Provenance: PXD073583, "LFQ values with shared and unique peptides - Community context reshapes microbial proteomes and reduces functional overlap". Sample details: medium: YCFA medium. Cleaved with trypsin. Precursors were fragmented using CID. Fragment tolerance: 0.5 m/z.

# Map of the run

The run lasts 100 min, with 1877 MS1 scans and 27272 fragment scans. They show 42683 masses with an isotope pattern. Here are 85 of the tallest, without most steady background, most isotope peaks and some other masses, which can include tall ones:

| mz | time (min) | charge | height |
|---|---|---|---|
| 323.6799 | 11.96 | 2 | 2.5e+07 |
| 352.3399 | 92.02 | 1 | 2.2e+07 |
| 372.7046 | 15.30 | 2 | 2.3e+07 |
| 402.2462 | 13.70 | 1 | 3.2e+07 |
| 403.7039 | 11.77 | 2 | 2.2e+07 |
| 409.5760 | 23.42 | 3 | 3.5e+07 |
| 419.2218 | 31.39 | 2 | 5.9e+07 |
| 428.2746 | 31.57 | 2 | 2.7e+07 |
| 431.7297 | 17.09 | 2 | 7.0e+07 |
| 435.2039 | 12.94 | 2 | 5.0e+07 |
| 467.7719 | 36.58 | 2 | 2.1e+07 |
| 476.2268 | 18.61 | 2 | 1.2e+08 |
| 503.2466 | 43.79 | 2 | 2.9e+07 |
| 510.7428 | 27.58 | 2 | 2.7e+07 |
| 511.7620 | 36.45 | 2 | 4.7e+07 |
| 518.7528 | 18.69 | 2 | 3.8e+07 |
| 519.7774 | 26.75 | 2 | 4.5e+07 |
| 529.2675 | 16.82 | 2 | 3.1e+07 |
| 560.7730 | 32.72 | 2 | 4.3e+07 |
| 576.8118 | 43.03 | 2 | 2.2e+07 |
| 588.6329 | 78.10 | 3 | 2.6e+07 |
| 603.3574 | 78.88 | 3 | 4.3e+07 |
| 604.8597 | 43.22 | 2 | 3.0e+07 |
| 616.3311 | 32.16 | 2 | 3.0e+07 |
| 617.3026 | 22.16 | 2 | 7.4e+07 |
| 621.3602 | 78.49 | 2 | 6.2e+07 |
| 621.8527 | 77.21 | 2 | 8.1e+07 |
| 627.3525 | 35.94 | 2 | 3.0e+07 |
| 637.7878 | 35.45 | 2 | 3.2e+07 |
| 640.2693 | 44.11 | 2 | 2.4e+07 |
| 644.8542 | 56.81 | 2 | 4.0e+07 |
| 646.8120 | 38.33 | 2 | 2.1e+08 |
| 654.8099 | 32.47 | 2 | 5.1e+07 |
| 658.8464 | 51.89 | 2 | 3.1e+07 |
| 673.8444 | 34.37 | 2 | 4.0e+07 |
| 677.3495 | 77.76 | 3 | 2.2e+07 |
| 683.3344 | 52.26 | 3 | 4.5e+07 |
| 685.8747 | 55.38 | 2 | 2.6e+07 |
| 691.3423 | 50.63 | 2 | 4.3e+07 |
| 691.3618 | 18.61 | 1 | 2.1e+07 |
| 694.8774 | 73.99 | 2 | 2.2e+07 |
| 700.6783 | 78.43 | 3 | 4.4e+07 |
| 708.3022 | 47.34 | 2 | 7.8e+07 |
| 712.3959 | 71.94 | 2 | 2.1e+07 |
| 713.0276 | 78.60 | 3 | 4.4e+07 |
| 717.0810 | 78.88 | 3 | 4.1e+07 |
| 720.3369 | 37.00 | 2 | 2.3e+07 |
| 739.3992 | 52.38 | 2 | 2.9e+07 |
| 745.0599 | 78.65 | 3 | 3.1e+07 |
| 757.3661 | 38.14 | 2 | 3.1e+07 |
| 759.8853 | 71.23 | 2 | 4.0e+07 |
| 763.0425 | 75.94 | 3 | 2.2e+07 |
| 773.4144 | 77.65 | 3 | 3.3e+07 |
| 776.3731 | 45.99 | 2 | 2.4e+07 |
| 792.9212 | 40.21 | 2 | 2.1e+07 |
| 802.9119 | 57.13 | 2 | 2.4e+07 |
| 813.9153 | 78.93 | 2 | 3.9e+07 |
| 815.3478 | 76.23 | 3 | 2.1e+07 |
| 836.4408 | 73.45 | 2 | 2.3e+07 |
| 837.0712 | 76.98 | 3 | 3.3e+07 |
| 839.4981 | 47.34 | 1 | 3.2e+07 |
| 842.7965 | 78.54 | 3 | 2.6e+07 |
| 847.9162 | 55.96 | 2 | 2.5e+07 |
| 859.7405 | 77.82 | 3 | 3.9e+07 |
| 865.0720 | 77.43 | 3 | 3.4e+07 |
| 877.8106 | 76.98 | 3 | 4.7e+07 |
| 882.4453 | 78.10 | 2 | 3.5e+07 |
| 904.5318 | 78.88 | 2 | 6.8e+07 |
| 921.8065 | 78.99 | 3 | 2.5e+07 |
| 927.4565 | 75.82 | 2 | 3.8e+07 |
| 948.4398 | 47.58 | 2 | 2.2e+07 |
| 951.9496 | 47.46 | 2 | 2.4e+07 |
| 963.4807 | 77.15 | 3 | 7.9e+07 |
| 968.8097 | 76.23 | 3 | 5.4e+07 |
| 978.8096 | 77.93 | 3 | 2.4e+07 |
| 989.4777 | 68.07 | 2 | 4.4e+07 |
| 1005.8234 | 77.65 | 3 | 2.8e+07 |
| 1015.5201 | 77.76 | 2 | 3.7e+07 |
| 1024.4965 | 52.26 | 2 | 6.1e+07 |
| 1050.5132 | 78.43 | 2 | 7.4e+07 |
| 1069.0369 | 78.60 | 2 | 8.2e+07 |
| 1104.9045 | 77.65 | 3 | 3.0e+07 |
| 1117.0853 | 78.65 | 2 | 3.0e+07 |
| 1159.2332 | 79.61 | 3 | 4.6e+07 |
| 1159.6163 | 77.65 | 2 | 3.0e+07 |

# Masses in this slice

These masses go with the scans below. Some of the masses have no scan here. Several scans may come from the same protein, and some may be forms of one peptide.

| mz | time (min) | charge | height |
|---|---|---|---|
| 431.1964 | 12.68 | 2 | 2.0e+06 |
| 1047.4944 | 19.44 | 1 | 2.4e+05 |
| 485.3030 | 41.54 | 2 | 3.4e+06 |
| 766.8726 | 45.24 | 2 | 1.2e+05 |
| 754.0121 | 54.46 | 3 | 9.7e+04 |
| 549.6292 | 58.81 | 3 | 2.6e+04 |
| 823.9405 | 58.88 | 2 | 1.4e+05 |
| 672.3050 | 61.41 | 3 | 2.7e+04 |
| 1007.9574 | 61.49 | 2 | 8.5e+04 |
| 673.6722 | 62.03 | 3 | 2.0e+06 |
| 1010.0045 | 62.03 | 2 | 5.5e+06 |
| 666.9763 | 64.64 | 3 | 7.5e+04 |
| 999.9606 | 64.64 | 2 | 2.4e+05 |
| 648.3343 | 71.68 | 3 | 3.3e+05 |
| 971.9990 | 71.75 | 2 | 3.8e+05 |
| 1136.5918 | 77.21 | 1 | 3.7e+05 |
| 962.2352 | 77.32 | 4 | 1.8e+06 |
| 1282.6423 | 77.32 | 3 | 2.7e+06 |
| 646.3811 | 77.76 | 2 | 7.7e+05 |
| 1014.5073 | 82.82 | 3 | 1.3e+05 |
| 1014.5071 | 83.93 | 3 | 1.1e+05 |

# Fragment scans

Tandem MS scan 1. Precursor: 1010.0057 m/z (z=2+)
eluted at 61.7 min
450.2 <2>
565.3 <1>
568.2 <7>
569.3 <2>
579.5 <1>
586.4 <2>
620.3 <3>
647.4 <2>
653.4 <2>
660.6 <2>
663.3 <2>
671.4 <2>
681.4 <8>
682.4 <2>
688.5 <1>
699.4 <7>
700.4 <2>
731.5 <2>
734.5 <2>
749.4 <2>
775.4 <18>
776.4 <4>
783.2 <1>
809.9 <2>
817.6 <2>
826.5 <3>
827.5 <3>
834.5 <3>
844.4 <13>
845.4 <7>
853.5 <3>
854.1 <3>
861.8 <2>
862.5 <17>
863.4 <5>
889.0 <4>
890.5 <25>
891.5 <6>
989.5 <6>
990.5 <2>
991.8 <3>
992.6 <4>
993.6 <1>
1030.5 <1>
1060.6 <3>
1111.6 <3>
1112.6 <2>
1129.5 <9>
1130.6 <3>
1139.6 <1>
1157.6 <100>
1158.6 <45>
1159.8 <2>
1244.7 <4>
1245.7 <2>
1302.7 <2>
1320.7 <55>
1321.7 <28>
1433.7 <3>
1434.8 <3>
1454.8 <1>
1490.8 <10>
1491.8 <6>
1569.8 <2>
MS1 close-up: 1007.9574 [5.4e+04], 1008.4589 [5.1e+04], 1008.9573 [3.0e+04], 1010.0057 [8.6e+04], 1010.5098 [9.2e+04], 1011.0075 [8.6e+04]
Marked peaks: 450.2 (y4) | 565.3 (y5 +D) | 775.4 (y7 +PL) | 890.5 (y8 +D) | 989.5 (y9 +V) | 1060.6 (y10 +A) | 1157.6 (y11 +P) | 1320.7 (y12 +Y) | 1433.7 (y13 +I) | 1490.8 (y14 +G) | 809.9 (y15++ +Q) | 853.5 (y16++ +S) | 889.0 (y17++ +A) | 586.4 (b6) | 699.4 (b7 +I) | 862.5 (b8 +Y) | 1030.5 (b10 +PA) | 1129.5 (b11 +V) | 1244.7 (b12 +D) | 1454.8 (b14 +PL) | 1569.8 (b15 +D) | 1139.6 (y11-H2O) | 1302.7 (y12-H2O) | 568.2 (b6-H2O) | 681.4 (b7-H2O) | 844.4 (b8-H2O) | 1111.6 (b11-H2O) | 671.4 (a7) | 834.5 (a8) | 700.4 (b7 iso1) | 776.4 (y7 iso1) | 863.4 (b8 iso1) | 891.5 (y8 iso1) | 990.5 (y9 iso1) | 1130.6 (b11 iso1) | 1158.6 (y11 iso1) | 1245.7 (b12 iso1) | 1321.7 (y12 iso1) | 1434.8 (y13 iso1) | 1491.8 (y14 iso1)
Match: EIASQGIYPAVDPLDSTSR 99%
Protein: ATP synthase subunit beta (atpD, A0A1M6BYC6, Butyrivibrio fibrisolvens)

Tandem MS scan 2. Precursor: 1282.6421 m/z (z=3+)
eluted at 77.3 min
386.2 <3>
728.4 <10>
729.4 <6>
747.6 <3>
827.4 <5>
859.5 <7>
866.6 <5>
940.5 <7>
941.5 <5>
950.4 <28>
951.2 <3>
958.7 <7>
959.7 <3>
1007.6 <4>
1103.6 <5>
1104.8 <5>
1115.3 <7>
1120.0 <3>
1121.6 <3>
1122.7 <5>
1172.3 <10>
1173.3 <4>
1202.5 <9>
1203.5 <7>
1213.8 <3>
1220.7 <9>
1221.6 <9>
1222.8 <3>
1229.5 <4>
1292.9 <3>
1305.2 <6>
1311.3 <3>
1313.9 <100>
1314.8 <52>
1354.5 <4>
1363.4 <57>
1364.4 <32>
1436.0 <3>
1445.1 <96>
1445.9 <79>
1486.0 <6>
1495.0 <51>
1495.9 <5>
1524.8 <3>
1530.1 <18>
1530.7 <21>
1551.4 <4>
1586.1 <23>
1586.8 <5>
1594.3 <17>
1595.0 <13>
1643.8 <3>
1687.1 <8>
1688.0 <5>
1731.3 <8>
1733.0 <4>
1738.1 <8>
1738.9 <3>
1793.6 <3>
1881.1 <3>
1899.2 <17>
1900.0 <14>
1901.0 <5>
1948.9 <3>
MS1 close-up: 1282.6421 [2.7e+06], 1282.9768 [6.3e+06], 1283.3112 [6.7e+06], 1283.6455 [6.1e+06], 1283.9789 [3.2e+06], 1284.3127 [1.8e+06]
Marked peaks: 747.6 (y7) | 1213.8 (y11) | 1731.3 (y16) | 1899.2 (y18 +PA) | 950.4 (y18++) | 1007.6 (y19++ +D) | 1172.3 (y22++ +DLT) | 1313.9 (y25++ +PAD) | 1363.4 (y26++ +V) | 1445.1 (y27++ +Y) | 1530.1 (y29++ +AV) | 1594.3 (y30++ +Q) | 1643.8 (y31++ +V) | 859.5 (b9) | 1121.6 (b11 +VY) | 1220.7 (b12 +V) | 1586.1 (b31++) | 1881.1 (y18-H2O) | 940.5 (b10-H2O) | 1103.6 (b11-H2O) | 941.5 (b10-H2O iso1) | 1900.0 (y18 iso1)
Match: DGSITSVQAVYVPADDLTDPAPATTFTHLDATTVLSR 99%
Protein: ATP synthase subunit beta (atpD, A0A1M6BYC6, Butyrivibrio fibrisolvens)

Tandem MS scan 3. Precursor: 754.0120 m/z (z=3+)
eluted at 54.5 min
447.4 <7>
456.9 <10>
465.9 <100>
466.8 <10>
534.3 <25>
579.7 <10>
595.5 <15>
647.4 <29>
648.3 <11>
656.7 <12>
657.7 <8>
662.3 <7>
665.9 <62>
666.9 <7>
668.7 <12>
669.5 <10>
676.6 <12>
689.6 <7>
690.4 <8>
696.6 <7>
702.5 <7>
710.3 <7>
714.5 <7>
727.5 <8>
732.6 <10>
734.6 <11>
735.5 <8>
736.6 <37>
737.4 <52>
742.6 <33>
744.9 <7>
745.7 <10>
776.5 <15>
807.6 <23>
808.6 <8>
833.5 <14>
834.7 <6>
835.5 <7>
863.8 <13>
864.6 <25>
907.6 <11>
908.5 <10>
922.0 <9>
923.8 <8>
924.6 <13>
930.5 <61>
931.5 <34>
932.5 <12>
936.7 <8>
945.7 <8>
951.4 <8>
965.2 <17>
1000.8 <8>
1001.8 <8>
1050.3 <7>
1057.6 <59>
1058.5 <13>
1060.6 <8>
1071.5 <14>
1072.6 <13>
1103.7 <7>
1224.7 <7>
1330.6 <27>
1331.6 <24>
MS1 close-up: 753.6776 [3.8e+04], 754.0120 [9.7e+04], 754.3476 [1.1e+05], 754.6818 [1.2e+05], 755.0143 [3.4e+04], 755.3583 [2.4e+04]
Marked peaks: 447.4 (y4) | 534.3 (y5 +S) | 647.4 (y6 +L) | 776.5 (y7 +E) | 833.5 (y8 +G) | 930.5 (y9 +P) | 465.9 (y9++) | 595.5 (y12++ +SGD) | 965.2 (y18++) | 710.3 (b6) | 924.6 (b8 +DV) | 1071.5 (b9 +F) | 579.7 (b10++ +S) | 1330.6 (b12 +GD) | 665.9 (b12++) | 714.5 (b13++ +P) | 742.6 (b14++ +G) | 807.6 (b15++ +E) | 863.8 (b16++ +L) | 907.6 (b17++ +S) | 1057.6 (b20++ +SNV) | 648.3 (y6 iso1) | 834.7 (y8 iso1) | 931.5 (y9 iso1) | 1331.6 (b12 iso1)
Match: SDESYKDVFSGDPGELSSNVK 99%
Protein: Uncharacterized protein (SAMN02745229_03262, A0A1M6C331, Butyrivibrio fibrisolvens)

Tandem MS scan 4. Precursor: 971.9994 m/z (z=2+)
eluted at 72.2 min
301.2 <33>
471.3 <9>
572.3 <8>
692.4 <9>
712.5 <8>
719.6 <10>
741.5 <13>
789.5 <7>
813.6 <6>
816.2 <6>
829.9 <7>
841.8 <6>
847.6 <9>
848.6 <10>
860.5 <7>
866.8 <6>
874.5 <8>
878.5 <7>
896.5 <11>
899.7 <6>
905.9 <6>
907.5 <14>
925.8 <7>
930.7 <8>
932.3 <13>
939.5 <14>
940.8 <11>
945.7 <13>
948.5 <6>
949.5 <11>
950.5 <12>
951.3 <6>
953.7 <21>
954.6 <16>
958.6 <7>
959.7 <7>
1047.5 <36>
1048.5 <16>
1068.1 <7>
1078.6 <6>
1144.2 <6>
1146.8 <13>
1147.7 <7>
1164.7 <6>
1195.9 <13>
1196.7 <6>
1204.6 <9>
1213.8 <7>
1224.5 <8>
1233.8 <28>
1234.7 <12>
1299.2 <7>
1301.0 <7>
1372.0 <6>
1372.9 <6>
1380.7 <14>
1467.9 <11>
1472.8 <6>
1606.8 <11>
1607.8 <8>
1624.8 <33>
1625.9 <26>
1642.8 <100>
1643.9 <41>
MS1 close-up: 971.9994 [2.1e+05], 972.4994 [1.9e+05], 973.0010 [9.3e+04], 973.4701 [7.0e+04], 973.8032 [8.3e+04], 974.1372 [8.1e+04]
Marked peaks: 301.2 (y3 +PGK) | 471.3 (y5 +GI) | 572.3 (y6 +T) | 719.6 (y7 +F) | 847.6 (y8 +Q) | 1047.5 (y10 +AE) | 1146.8 (y11 +V) | 1233.8 (y12 +S) | 1380.7 (y13 +F) | 1467.9 (y14 +S) | 896.5 (b8) | 1224.5 (b11 +AEQ) | 1472.8 (b13 +FT) | 1642.8 (b15 +GI) | 958.6 (y9-H2O) | 789.5 (y15-H2O++) | 692.4 (b6-H2O) | 878.5 (b8-H2O) | 949.5 (b9-H2O) | 950.5 (b9-NH3) | 1078.6 (b10-H2O) | 1624.8 (b15-H2O) | 939.5 (a9) | 951.3 (b9-NH3 iso1) | 1048.5 (y10 iso1) | 1147.7 (y11 iso1) | 1234.7 (y12 iso1) | 1643.9 (b15 iso1)
Match: FLSQSFSVAEQFTGIPGK 99%
Protein: ATP synthase subunit beta (atpD, A0A1M6BYC6, Butyrivibrio fibrisolvens)

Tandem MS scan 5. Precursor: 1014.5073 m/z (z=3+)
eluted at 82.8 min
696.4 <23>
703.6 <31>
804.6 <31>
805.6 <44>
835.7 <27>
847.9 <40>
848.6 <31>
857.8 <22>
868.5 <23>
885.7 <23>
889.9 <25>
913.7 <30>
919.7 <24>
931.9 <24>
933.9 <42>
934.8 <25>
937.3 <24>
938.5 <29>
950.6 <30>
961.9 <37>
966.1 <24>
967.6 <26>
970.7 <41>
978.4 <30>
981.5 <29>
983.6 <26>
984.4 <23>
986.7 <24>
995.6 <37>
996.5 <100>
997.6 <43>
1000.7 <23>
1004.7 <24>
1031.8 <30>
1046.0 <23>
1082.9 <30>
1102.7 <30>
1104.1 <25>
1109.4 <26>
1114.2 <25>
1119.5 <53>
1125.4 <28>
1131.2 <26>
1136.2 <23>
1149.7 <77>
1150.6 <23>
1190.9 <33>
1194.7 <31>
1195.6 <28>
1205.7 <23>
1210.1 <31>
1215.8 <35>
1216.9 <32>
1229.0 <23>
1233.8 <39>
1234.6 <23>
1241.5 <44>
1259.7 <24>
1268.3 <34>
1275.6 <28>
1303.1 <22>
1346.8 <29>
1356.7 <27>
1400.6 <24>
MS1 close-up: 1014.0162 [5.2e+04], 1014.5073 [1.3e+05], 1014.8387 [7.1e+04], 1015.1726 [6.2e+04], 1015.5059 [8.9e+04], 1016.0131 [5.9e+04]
Marked peaks: 703.6 (y6) | 1149.7 (y10) | 696.4 (y12++ +EL) | 847.9 (y15++ +GMD) | 913.7 (y16++ +M) | 805.6 (b6) | 1102.7 (b9 +IIA) | 1215.8 (b10 +I) | 1346.8 (b11 +M) | 1233.8 (b21++) | 1150.6 (y10 iso1) | 1216.9 (b10 iso1)
Match: YRELQDIIAIMGMDELSDEDKLTVSR with an M+1 precursor 90%
Protein: ATP synthase subunit beta (atpD, A0A1M6BYC6, Butyrivibrio fibrisolvens)

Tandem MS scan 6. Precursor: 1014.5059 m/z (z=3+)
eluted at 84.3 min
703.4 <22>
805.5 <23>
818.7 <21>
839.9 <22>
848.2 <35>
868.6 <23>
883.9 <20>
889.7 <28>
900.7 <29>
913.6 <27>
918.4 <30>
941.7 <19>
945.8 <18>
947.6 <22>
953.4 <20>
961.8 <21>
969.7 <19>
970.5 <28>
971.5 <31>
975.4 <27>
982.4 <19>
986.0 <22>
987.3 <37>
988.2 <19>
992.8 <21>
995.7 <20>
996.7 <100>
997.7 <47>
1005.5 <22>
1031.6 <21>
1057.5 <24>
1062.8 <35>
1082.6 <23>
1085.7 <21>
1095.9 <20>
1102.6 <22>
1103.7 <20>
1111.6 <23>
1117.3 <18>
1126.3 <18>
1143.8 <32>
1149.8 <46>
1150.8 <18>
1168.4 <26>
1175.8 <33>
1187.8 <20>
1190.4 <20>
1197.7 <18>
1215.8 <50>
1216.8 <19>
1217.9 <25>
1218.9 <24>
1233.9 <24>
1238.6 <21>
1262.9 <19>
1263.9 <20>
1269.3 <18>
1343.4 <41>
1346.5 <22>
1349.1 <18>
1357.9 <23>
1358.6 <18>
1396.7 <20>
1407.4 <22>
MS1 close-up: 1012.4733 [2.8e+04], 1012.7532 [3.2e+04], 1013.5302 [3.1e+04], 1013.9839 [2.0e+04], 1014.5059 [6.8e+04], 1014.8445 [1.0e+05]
Marked peaks: 703.4 (y6) | 818.7 (y7 +D) | 947.6 (y8 +E) | 1062.8 (y9 +D) | 1149.8 (y10 +S) | 1262.9 (y11 +L) | 848.2 (y15++) | 913.6 (y16++ +M) | 805.5 (b6) | 1031.6 (b8 +II) | 1102.6 (b9 +A) | 1215.8 (b10 +I) | 1233.9 (b21++) | 1085.7 (b9-NH3) | 1150.8 (y10 iso1) | 1216.8 (b10 iso1)
Match: YRELQDIIAIMGMDELSDEDKLTVSR with an M+1 precursor 99%
Protein: ATP synthase subunit beta (atpD, A0A1M6BYC6, Butyrivibrio fibrisolvens)

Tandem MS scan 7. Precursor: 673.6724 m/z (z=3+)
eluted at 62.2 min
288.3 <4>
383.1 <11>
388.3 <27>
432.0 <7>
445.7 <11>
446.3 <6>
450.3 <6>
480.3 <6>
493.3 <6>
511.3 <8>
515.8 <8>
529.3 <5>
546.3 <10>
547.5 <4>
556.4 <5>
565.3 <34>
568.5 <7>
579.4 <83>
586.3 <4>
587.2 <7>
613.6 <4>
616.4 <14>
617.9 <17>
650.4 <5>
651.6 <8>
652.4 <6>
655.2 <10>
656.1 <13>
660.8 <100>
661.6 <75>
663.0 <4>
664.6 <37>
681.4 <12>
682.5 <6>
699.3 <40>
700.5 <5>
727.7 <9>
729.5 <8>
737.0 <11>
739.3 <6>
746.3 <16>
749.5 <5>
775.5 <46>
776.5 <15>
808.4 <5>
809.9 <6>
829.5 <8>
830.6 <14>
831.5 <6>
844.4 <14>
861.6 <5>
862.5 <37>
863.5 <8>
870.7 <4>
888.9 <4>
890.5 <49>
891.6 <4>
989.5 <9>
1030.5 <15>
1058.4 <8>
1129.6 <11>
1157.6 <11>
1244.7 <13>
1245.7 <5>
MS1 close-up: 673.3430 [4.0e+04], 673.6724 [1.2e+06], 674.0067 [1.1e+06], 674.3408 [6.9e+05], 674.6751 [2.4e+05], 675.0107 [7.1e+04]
Same neutral mass as scan 1, in a different charge state and at about the same time. The peaks in common include that scan's b12, y4, y5, y7, y8, y9, y11 and y15++.
Marked peaks: 450.3 (y4) | 565.3 (y5 +D) | 775.5 (y7 +PL) | 388.3 (y7++) | 890.5 (y8 +D) | 445.7 (y8++) | 989.5 (y9 +V) | 1157.6 (y11 +PA) | 579.4 (y11++) | 660.8 (y12++ +Y) | 746.3 (y14++ +GI) | 809.9 (y15++ +Q) | 529.3 (b5) | 586.3 (b6 +G) | 699.3 (b7 +I) | 862.5 (b8 +Y) | 480.3 (b9++ +P) | 1030.5 (b10 +A) | 515.8 (b10++) | 1129.6 (b11 +V) | 1244.7 (b12 +D) | 727.7 (b14++ +PL) | 737.0 (y14-H2O++) | 511.3 (b5-H2O) | 681.4 (b7-H2O) | 556.4 (b11-H2O++) | 844.4 (b8-H2O or y16-H2O++) | 682.5 (b7-H2O iso1) | 700.5 (b7 iso1) | 776.5 (y7 iso1) | 863.5 (b8 iso1) | 891.6 (y8 iso1) | 1245.7 (b12 iso1)
Match: EIASQGIYPAVDPLDSTSR 99%
Protein: ATP synthase subunit beta (atpD, A0A1M6BYC6, Butyrivibrio fibrisolvens)

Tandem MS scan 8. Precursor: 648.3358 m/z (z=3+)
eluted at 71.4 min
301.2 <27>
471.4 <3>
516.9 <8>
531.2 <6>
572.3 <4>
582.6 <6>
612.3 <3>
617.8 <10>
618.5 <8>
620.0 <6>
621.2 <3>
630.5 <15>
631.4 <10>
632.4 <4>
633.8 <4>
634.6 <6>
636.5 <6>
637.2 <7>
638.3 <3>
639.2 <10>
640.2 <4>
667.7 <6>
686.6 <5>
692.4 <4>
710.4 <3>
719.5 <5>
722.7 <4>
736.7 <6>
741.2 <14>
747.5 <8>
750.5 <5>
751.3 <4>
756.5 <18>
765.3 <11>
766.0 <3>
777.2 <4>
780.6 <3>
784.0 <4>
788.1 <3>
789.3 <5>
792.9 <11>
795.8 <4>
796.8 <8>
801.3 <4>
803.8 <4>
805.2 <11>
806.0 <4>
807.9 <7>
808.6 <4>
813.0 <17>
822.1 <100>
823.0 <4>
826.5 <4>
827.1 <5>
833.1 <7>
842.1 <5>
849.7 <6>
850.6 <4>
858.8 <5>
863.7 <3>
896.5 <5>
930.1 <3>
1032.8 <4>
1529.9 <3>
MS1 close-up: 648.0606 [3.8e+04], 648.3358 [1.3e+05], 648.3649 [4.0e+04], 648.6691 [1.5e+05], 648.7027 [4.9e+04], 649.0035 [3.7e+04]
Same neutral mass as scan 4, at another charge. The peaks in common include scan 4's b8, y3, y5, y6 and y7.
Marked peaks: 301.2 (y3 +PGK) | 471.4 (y5 +GI) | 572.3 (y6 +T) | 719.5 (y7 +F) | 617.8 (y12++) | 842.1 (y16++) | 710.4 (b6) | 896.5 (b8 +SV) | 1529.9 (b14) | 765.3 (b14++) | 822.1 (b15++ +I) | 692.4 (b6-H2O) | 756.5 (b14-H2O++) | 813.0 (b15-H2O++)
Match: FLSQSFSVAEQFTGIPGK 90%
Protein: ATP synthase subunit beta (atpD, A0A1M6BYC6, Butyrivibrio fibrisolvens)

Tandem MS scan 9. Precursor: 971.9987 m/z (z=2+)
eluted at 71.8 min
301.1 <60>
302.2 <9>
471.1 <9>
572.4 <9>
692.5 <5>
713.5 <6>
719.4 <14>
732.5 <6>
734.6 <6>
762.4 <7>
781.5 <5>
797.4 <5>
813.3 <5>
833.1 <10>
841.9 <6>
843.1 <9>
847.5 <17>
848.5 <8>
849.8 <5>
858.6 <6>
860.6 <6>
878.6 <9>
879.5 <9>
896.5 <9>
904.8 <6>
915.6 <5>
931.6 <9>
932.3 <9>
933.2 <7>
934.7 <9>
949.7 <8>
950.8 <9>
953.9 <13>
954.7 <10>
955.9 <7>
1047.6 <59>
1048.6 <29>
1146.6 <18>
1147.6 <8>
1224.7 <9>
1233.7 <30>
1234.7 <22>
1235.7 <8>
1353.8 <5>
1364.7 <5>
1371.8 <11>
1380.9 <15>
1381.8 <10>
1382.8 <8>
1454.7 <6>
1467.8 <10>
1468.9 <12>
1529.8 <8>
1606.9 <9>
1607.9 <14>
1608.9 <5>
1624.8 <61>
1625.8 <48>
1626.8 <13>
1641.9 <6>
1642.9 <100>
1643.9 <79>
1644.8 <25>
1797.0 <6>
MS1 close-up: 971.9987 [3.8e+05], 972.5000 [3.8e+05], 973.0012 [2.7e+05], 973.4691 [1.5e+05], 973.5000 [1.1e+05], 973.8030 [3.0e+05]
Same precursor as scan 4 and at about the same time. Recurring here: scan 4's y6, y7, y8, y10, y11, y12, y13 and y14.
Marked peaks: 301.1 (y3 +PGK) | 572.4 (y6 +TGI) | 719.4 (y7 +F) | 847.5 (y8 +Q) | 1047.6 (y10 +AE) | 1146.6 (y11 +V) | 1233.7 (y12 +S) | 1380.9 (y13 +F) | 1467.8 (y14 +S) | 734.6 (y14++) | 841.9 (y16++ +SQ) | 797.4 (b7) | 896.5 (b8 +V) | 1224.7 (b11 +AEQ) | 1371.8 (b12 +F) | 1529.8 (b14 +TG) | 1642.9 (b15 +I) | 1797.0 (b17 +PG) | 833.1 (y16-H2O++) | 692.5 (b6-H2O) | 878.6 (b8-H2O) | 879.5 (b8-NH3) | 1454.7 (b13-H2O) | 1624.8 (b15-H2O) | 848.5 (y8 iso1) | 1048.6 (y10 iso1) | 1147.6 (y11 iso1) | 1234.7 (y12 iso1) | 1381.8 (y13 iso1) | 1625.8 (b15-H2O iso1) | 1643.9 (b15 iso1)
Match: FLSQSFSVAEQFTGIPGK 99%
Protein: ATP synthase subunit beta (atpD, A0A1M6BYC6, Butyrivibrio fibrisolvens)

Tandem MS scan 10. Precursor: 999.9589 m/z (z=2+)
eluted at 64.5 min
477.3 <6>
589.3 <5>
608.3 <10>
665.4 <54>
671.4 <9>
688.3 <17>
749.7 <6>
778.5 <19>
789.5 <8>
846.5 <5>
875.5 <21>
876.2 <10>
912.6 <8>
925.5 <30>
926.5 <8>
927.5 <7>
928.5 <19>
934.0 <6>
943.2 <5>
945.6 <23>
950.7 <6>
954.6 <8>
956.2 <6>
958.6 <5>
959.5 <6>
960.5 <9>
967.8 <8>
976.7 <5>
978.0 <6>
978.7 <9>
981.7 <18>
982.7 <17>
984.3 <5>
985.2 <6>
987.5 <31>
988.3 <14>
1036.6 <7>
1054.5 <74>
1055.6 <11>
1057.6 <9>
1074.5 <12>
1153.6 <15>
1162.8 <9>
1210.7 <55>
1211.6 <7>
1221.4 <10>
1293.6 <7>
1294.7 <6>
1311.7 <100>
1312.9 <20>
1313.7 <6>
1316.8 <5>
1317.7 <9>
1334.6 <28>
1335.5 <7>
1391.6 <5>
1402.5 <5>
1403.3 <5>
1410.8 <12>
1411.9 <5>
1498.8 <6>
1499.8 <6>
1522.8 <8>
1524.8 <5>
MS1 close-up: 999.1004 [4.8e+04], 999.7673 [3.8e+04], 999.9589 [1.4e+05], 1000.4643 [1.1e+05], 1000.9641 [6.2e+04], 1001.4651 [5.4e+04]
Marked peaks: 477.3 (y4) | 608.3 (y5 +M) | 665.4 (y6 +G) | 778.5 (y7 +I) | 925.5 (y8 +F) | 1054.5 (y9 +E) | 1153.6 (y10 +V) | 1210.7 (y11 +G) | 1311.7 (y12 +T) | 1410.8 (y13 +V) | 1524.8 (y14 +N) | 589.3 (b5) | 688.3 (b6 +V) | 789.5 (b7 +T) | 846.5 (b8 +G) | 945.6 (b9 +V) | 1074.5 (b10 +E) | 1334.6 (b12 +FI) | 1391.6 (b13 +G) | 1522.8 (b14 +M) | 1036.6 (y9-H2O) | 1293.6 (y12-H2O) | 671.4 (b6-NH3) | 928.5 (b9-NH3) | 1316.8 (b12-H2O) | 1317.7 (b12-NH3) | 926.5 (y8 iso1) | 1055.6 (y9 iso1) | 1211.6 (y11 iso1) | 1335.5 (b12 iso1) | 1411.9 (y13 iso1)
Match: MVDENVTGVEFIGMNTDK 99%
Protein: Cell division protein FtsZ (ftsZ, A0A1M5TTR4, Butyrivibrio fibrisolvens)

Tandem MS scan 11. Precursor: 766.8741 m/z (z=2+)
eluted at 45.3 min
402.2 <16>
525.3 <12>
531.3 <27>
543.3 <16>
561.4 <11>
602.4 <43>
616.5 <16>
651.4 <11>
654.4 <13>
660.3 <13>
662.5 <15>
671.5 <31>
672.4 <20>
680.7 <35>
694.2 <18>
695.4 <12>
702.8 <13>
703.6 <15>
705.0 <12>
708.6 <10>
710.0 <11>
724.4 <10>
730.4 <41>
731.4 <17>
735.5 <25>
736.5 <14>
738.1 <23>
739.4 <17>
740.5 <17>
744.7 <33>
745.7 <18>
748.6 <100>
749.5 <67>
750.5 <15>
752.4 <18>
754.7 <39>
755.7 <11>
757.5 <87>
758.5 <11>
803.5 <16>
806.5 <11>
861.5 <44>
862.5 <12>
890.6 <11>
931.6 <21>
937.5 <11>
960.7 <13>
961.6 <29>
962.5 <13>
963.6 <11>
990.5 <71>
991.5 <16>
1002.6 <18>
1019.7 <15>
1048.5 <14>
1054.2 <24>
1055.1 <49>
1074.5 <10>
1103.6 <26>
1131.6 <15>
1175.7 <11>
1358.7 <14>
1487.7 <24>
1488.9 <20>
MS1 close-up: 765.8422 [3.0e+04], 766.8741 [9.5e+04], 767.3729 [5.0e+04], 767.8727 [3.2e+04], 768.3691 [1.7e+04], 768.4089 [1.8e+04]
Marked peaks: 531.3 (y4) | 602.4 (y5 +A) | 730.4 (y6 +Q) | 861.5 (y7 +M) | 990.5 (y8 +E) | 1103.6 (y9 +L) | 616.5 (y10++ +Q) | 680.7 (y11++ +E) | 543.3 (b5) | 803.5 (b7 +EM) | 931.6 (b8 +Q) | 1002.6 (b9 +A) | 1131.6 (b10 +E) | 1358.7 (b12 +NL) | 525.3 (b5-H2O) | 654.4 (b6-H2O) | 402.2 (y3 or a4) | 757.5 (p-H2O++) | 731.4 (y6 iso1) | 862.5 (y7 iso1) | 991.5 (y8 iso1)
Match: TAEQLEMQAENLR 99%
Protein: GTP diphosphokinase (SAMN02745229_01757, A0A1M5YV80, Butyrivibrio fibrisolvens)

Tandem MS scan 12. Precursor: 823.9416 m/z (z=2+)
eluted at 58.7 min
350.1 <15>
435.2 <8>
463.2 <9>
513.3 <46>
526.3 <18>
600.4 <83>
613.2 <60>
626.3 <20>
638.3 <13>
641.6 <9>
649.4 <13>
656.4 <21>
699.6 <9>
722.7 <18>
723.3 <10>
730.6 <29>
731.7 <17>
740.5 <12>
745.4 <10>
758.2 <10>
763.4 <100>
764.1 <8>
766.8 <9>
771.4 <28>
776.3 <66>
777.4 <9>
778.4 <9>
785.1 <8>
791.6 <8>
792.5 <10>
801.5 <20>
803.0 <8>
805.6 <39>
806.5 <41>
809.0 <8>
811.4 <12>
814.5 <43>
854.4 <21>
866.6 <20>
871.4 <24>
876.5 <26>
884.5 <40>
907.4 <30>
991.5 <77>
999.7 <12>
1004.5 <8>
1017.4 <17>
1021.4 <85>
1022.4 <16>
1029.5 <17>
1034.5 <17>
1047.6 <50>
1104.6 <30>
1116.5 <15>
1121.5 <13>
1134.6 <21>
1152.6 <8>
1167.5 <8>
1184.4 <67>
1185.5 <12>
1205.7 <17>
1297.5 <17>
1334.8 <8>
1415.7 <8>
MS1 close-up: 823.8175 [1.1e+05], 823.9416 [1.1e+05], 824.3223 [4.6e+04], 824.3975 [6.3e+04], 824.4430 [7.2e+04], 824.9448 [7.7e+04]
Marked peaks: 513.3 (y5) | 600.4 (y6 +S) | 763.4 (y7 +Y) | 876.5 (y8 +I) | 991.5 (y9 +D) | 1104.6 (y10 +L) | 1205.7 (y11 +T) | 1334.8 (y12 +E) | 656.4 (b6) | 771.4 (b7 +D) | 884.5 (b8 +I) | 1047.6 (b9 +Y) | 1134.6 (b10 +S) | 1415.7 (b13 +PIA) | 745.4 (y7-H2O) | 526.3 (b5-NH3) | 638.3 (b6-H2O) | 1029.5 (b9-H2O) | 1116.5 (b10-H2O) | 814.5 (p-H2O++)
Match: IAQETLDIYSPIAGR 99%
Protein: GTP diphosphokinase (SAMN02745229_01757, A0A1M5YV80, Butyrivibrio fibrisolvens)

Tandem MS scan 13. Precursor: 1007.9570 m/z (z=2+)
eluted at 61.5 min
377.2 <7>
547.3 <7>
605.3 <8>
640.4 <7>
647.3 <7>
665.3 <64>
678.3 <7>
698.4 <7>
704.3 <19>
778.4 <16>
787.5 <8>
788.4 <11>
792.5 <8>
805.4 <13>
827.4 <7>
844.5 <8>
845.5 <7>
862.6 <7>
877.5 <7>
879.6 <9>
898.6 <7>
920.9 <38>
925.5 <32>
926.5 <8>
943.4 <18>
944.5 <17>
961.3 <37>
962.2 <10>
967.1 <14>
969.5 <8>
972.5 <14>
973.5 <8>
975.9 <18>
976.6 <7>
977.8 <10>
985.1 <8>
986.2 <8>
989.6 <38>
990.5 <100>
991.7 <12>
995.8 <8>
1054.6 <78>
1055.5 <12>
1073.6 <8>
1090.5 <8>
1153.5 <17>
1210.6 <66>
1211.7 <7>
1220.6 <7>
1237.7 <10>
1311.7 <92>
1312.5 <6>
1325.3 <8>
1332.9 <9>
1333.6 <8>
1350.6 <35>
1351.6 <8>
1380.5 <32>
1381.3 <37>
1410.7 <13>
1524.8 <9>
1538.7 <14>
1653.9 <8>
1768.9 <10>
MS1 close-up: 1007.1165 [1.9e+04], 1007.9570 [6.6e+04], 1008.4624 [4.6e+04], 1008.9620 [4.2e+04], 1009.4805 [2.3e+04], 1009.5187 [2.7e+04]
Compared with scan 10, the neutral mass is about 16.00 Da heavier. Recurring here: that scan's y7, y8, y9, y10, y11, y12, y13 and y14. Moved by the same mass: scan 10's b5 to 605.3, b6 to 704.3, b7 to 805.4, b8 to 862.6, b9 to 961.3.
Marked peaks: 665.3 (y6) | 778.4 (y7 +I) | 925.5 (y8 +F) | 1054.6 (y9 +E) | 1153.5 (y10 +V) | 1210.6 (y11 +G) | 1311.7 (y12 +T) | 1410.7 (y13 +V) | 1524.8 (y14 +N) | 1653.9 (y15 +E) | 827.4 (y15++) | 1768.9 (y16 +D) | 605.3 (b5) | 704.3 (b6 +V) | 805.4 (b7 +T) | 862.6 (b8 +G) | 961.3 (b9 +V) | 1090.5 (b10 +E) | 1237.7 (b11 +F) | 1350.6 (b12 +I) | 1538.7 (b14 +GM) | 788.4 (b7-NH3) | 943.4 (b9-H2O) | 1220.6 (b11-NH3) | 926.5 (y8 iso1) | 962.2 (b9 iso1) | 1055.5 (y9 iso1) | 1211.7 (y11 iso1) | 1312.5 (y12 iso1) | 1351.6 (b12 iso1)
Match: M[Oxidation]VDENVTGVEFIGMNTDK 99%
Protein: Cell division protein FtsZ (ftsZ, A0A1M5TTR4, Butyrivibrio fibrisolvens)

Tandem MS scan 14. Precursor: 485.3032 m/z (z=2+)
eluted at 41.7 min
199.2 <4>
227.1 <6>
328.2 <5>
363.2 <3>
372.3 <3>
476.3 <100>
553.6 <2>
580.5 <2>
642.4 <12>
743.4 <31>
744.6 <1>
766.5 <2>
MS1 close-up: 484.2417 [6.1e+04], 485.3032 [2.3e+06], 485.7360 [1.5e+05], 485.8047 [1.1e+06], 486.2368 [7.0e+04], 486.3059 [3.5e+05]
Marked peaks: 642.4 (y6) | 743.4 (y7 +T) | 372.3 (y7++) | 227.1 (b2 +IL) | 328.2 (b3 +T) | 766.5 (b7) | 363.2 (y7-H2O++) | 199.2 (a2) | 476.3 (p-H2O++) | 744.6 (y7 iso1)
Match: ILTPEIVGK 80%
Protein: ATP synthase subunit beta (atpD, A0A1M6BYC6, Butyrivibrio fibrisolvens), if the peptide is right

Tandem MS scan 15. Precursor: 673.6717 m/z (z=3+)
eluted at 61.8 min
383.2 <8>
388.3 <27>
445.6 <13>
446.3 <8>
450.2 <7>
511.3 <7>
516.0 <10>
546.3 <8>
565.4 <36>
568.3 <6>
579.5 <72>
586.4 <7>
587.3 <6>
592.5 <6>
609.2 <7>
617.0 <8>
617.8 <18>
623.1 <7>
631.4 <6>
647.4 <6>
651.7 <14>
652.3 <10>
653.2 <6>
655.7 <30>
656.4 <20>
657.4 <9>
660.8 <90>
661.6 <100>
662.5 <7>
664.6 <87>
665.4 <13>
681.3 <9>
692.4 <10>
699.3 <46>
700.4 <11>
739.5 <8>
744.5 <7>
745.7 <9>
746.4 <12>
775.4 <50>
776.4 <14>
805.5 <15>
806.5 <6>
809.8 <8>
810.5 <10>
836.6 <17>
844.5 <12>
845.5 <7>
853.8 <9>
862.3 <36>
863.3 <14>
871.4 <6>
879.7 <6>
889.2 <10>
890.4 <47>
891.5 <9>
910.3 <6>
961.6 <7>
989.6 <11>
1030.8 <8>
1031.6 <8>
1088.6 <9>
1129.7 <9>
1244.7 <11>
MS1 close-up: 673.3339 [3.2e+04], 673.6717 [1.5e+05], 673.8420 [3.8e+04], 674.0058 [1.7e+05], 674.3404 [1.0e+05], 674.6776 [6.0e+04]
Same precursor as scan 7 and at about the same time. Recurring here: that scan's y4, y7, y7++, y8, y9, y11++, y12++ and y15++.
Marked peaks: 450.2 (y4) | 775.4 (y7 +PLD) | 388.3 (y7++) | 890.4 (y8 +D) | 989.6 (y9 +V) | 579.5 (y11++ +PA) | 660.8 (y12++ +Y) | 745.7 (y14++ +GI) | 809.8 (y15++ +Q) | 853.8 (y16++ +S) | 889.2 (y17++ +A) | 586.4 (b6) | 699.3 (b7 +I) | 862.3 (b8 +Y) | 516.0 (b10++ +PA) | 1129.7 (b11 +V) | 1244.7 (b12 +D) | 623.1 (b12++) | 879.7 (b17++) | 383.2 (b4-H2O) | 511.3 (b5-H2O) | 568.3 (b6-H2O) | 681.3 (b7-H2O) | 565.4 (y5 or b11++) | 844.5 (b8-H2O or y16-H2O++) | 700.4 (b7 iso1) | 776.4 (y7 iso1) | 863.3 (b8 iso1) | 891.5 (y8 iso1)
Match: EIASQGIYPAVDPLDSTSR 99%
Protein: ATP synthase subunit beta (atpD, A0A1M6BYC6, Butyrivibrio fibrisolvens)

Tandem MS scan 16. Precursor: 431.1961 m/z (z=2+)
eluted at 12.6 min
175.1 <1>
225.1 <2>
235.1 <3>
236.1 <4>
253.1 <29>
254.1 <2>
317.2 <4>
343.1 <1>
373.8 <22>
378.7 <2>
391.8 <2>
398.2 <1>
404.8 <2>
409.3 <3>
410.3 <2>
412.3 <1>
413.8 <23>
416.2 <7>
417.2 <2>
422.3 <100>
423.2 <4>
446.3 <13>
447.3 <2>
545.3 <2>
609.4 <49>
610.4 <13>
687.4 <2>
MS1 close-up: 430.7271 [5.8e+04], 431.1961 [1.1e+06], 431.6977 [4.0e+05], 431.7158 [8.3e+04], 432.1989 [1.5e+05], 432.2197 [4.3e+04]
Marked peaks: 317.2 (y3 +AAR) | 446.3 (y4 +E) | 609.4 (y5 +Y) | 373.8 (y6++ +H) | 253.1 (b2 +DH) | 416.2 (b3 +Y) | 545.3 (b4 +E) | 235.1 (b2-H2O) | 236.1 (b2-NH3) | 225.1 (a2) | 422.3 (p-H2O++) | 417.2 (b3 iso1) | 447.3 (y4 iso1) | 610.4 (y5 iso1)
Match: DHYEAAR 99%
Protein: ATP synthase subunit beta (atpD, A0A1M6BYC6, Butyrivibrio fibrisolvens)

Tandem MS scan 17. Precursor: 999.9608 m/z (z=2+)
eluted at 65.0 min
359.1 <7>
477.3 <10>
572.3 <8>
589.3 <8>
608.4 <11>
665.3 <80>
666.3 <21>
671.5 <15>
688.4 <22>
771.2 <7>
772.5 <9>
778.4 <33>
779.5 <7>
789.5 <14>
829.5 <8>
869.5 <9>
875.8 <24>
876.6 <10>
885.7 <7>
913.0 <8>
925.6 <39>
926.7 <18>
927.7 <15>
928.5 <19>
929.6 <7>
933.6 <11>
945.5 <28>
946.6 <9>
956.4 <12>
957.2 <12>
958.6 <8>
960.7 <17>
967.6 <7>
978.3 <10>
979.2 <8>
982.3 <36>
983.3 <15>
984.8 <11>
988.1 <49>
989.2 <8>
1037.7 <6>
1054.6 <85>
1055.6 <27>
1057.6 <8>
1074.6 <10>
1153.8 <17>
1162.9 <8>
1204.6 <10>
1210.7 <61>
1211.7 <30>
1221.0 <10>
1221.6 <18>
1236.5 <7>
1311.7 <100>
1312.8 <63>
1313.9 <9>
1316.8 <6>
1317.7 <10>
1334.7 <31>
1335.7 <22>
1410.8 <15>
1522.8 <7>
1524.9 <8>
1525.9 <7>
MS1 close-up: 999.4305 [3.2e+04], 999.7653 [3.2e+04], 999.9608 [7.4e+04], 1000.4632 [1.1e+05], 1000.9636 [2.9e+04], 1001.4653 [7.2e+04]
Same precursor as scan 10 and at about the same time. The peaks in common include that scan's y6, y7, y8, y9, y11, y12, y13 and y14.
Marked peaks: 477.3 (y4) | 608.4 (y5 +M) | 665.3 (y6 +G) | 778.4 (y7 +I) | 925.6 (y8 +F) | 1054.6 (y9 +E) | 1210.7 (y11 +GV) | 1311.7 (y12 +T) | 1410.8 (y13 +V) | 1524.9 (y14 +N) | 589.3 (b5) | 688.4 (b6 +V) | 789.5 (b7 +T) | 945.5 (b9 +GV) | 1074.6 (b10 +E) | 1221.6 (b11 +F) | 1334.7 (b12 +I) | 1522.8 (b14 +GM) | 1037.7 (y9-NH3) | 572.3 (b5-NH3) | 671.5 (b6-NH3) | 772.5 (b7-NH3) | 829.5 (b8-NH3) | 928.5 (b9-NH3) | 1057.6 (b10-NH3) | 1204.6 (b11-NH3) | 1316.8 (b12-H2O) | 1317.7 (b12-NH3) | 666.3 (y6 iso1) | 779.5 (y7 iso1) | 926.7 (y8 iso1) | 929.6 (b9-NH3 iso1) | 946.6 (b9 iso1) | 1055.6 (y9 iso1) | 1211.7 (y11 iso1) | 1312.8 (y12 iso1) | 1335.7 (b12 iso1) | 1525.9 (y14 iso1)
Match: MVDENVTGVEFIGMNTDK 99%
Protein: Cell division protein FtsZ (ftsZ, A0A1M5TTR4, Butyrivibrio fibrisolvens)

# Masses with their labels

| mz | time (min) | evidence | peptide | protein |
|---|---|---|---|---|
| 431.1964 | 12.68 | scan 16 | DHYEAAR | atpD |
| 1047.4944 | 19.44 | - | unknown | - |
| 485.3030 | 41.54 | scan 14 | ILTPEIVGK (uncertain) | atpD, if the peptide is right |
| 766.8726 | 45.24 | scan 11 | TAEQLEMQAENLR | GTP diphosphokinase (A0A1M5YV80) |
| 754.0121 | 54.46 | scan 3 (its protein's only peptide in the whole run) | SDESYKDVFSGDPGELSSNVK | Uncharacterized protein (A0A1M6C331) (rests on one peptide) |
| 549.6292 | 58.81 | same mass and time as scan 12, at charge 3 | IAQETLDIYSPIAGR | GTP diphosphokinase (A0A1M5YV80) |
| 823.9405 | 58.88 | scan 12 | IAQETLDIYSPIAGR | GTP diphosphokinase (A0A1M5YV80) |
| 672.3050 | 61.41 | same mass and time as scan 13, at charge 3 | M[Oxidation]VDENVTGVEFIGMNTDK | ftsZ |
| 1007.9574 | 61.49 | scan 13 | M[Oxidation]VDENVTGVEFIGMNTDK | ftsZ |
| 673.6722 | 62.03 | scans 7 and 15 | EIASQGIYPAVDPLDSTSR | atpD |
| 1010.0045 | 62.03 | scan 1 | EIASQGIYPAVDPLDSTSR | atpD |
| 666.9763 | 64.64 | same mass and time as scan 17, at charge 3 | MVDENVTGVEFIGMNTDK | ftsZ |
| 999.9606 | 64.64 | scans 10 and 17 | MVDENVTGVEFIGMNTDK | ftsZ |
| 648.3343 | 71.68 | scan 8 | FLSQSFSVAEQFTGIPGK | atpD |
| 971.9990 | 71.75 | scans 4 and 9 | FLSQSFSVAEQFTGIPGK | atpD |
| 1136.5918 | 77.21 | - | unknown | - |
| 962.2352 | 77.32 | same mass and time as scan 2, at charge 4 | DGSITSVQAVYVPADDLTDPAPATTFTHLDATTVLSR | atpD |
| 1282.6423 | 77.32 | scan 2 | DGSITSVQAVYVPADDLTDPAPATTFTHLDATTVLSR | atpD |
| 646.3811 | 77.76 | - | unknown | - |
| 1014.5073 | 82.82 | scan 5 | YRELQDIIAIMGMDELSDEDKLTVSR with an M+1 precursor | atpD |
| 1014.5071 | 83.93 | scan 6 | YRELQDIIAIMGMDELSDEDKLTVSR with an M+1 precursor | atpD |

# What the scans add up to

- Scans 1, 2, 4, 5, 6, 7, 8, 9, 15 and 16: 5 peptides of ATP synthase subunit beta (atpD, A0A1M6BYC6, Butyrivibrio fibrisolvens). These scans cover residues 292-347, 357-363, 372-397 and 404-421 of its 464 residues. Scan 14 may belong here too.
- Scans 11 and 12: 2 peptides of GTP diphosphokinase (SAMN02745229_01757, A0A1M5YV80, Butyrivibrio fibrisolvens). These scans cover residues 136-148 and 186-200 of its 761 residues.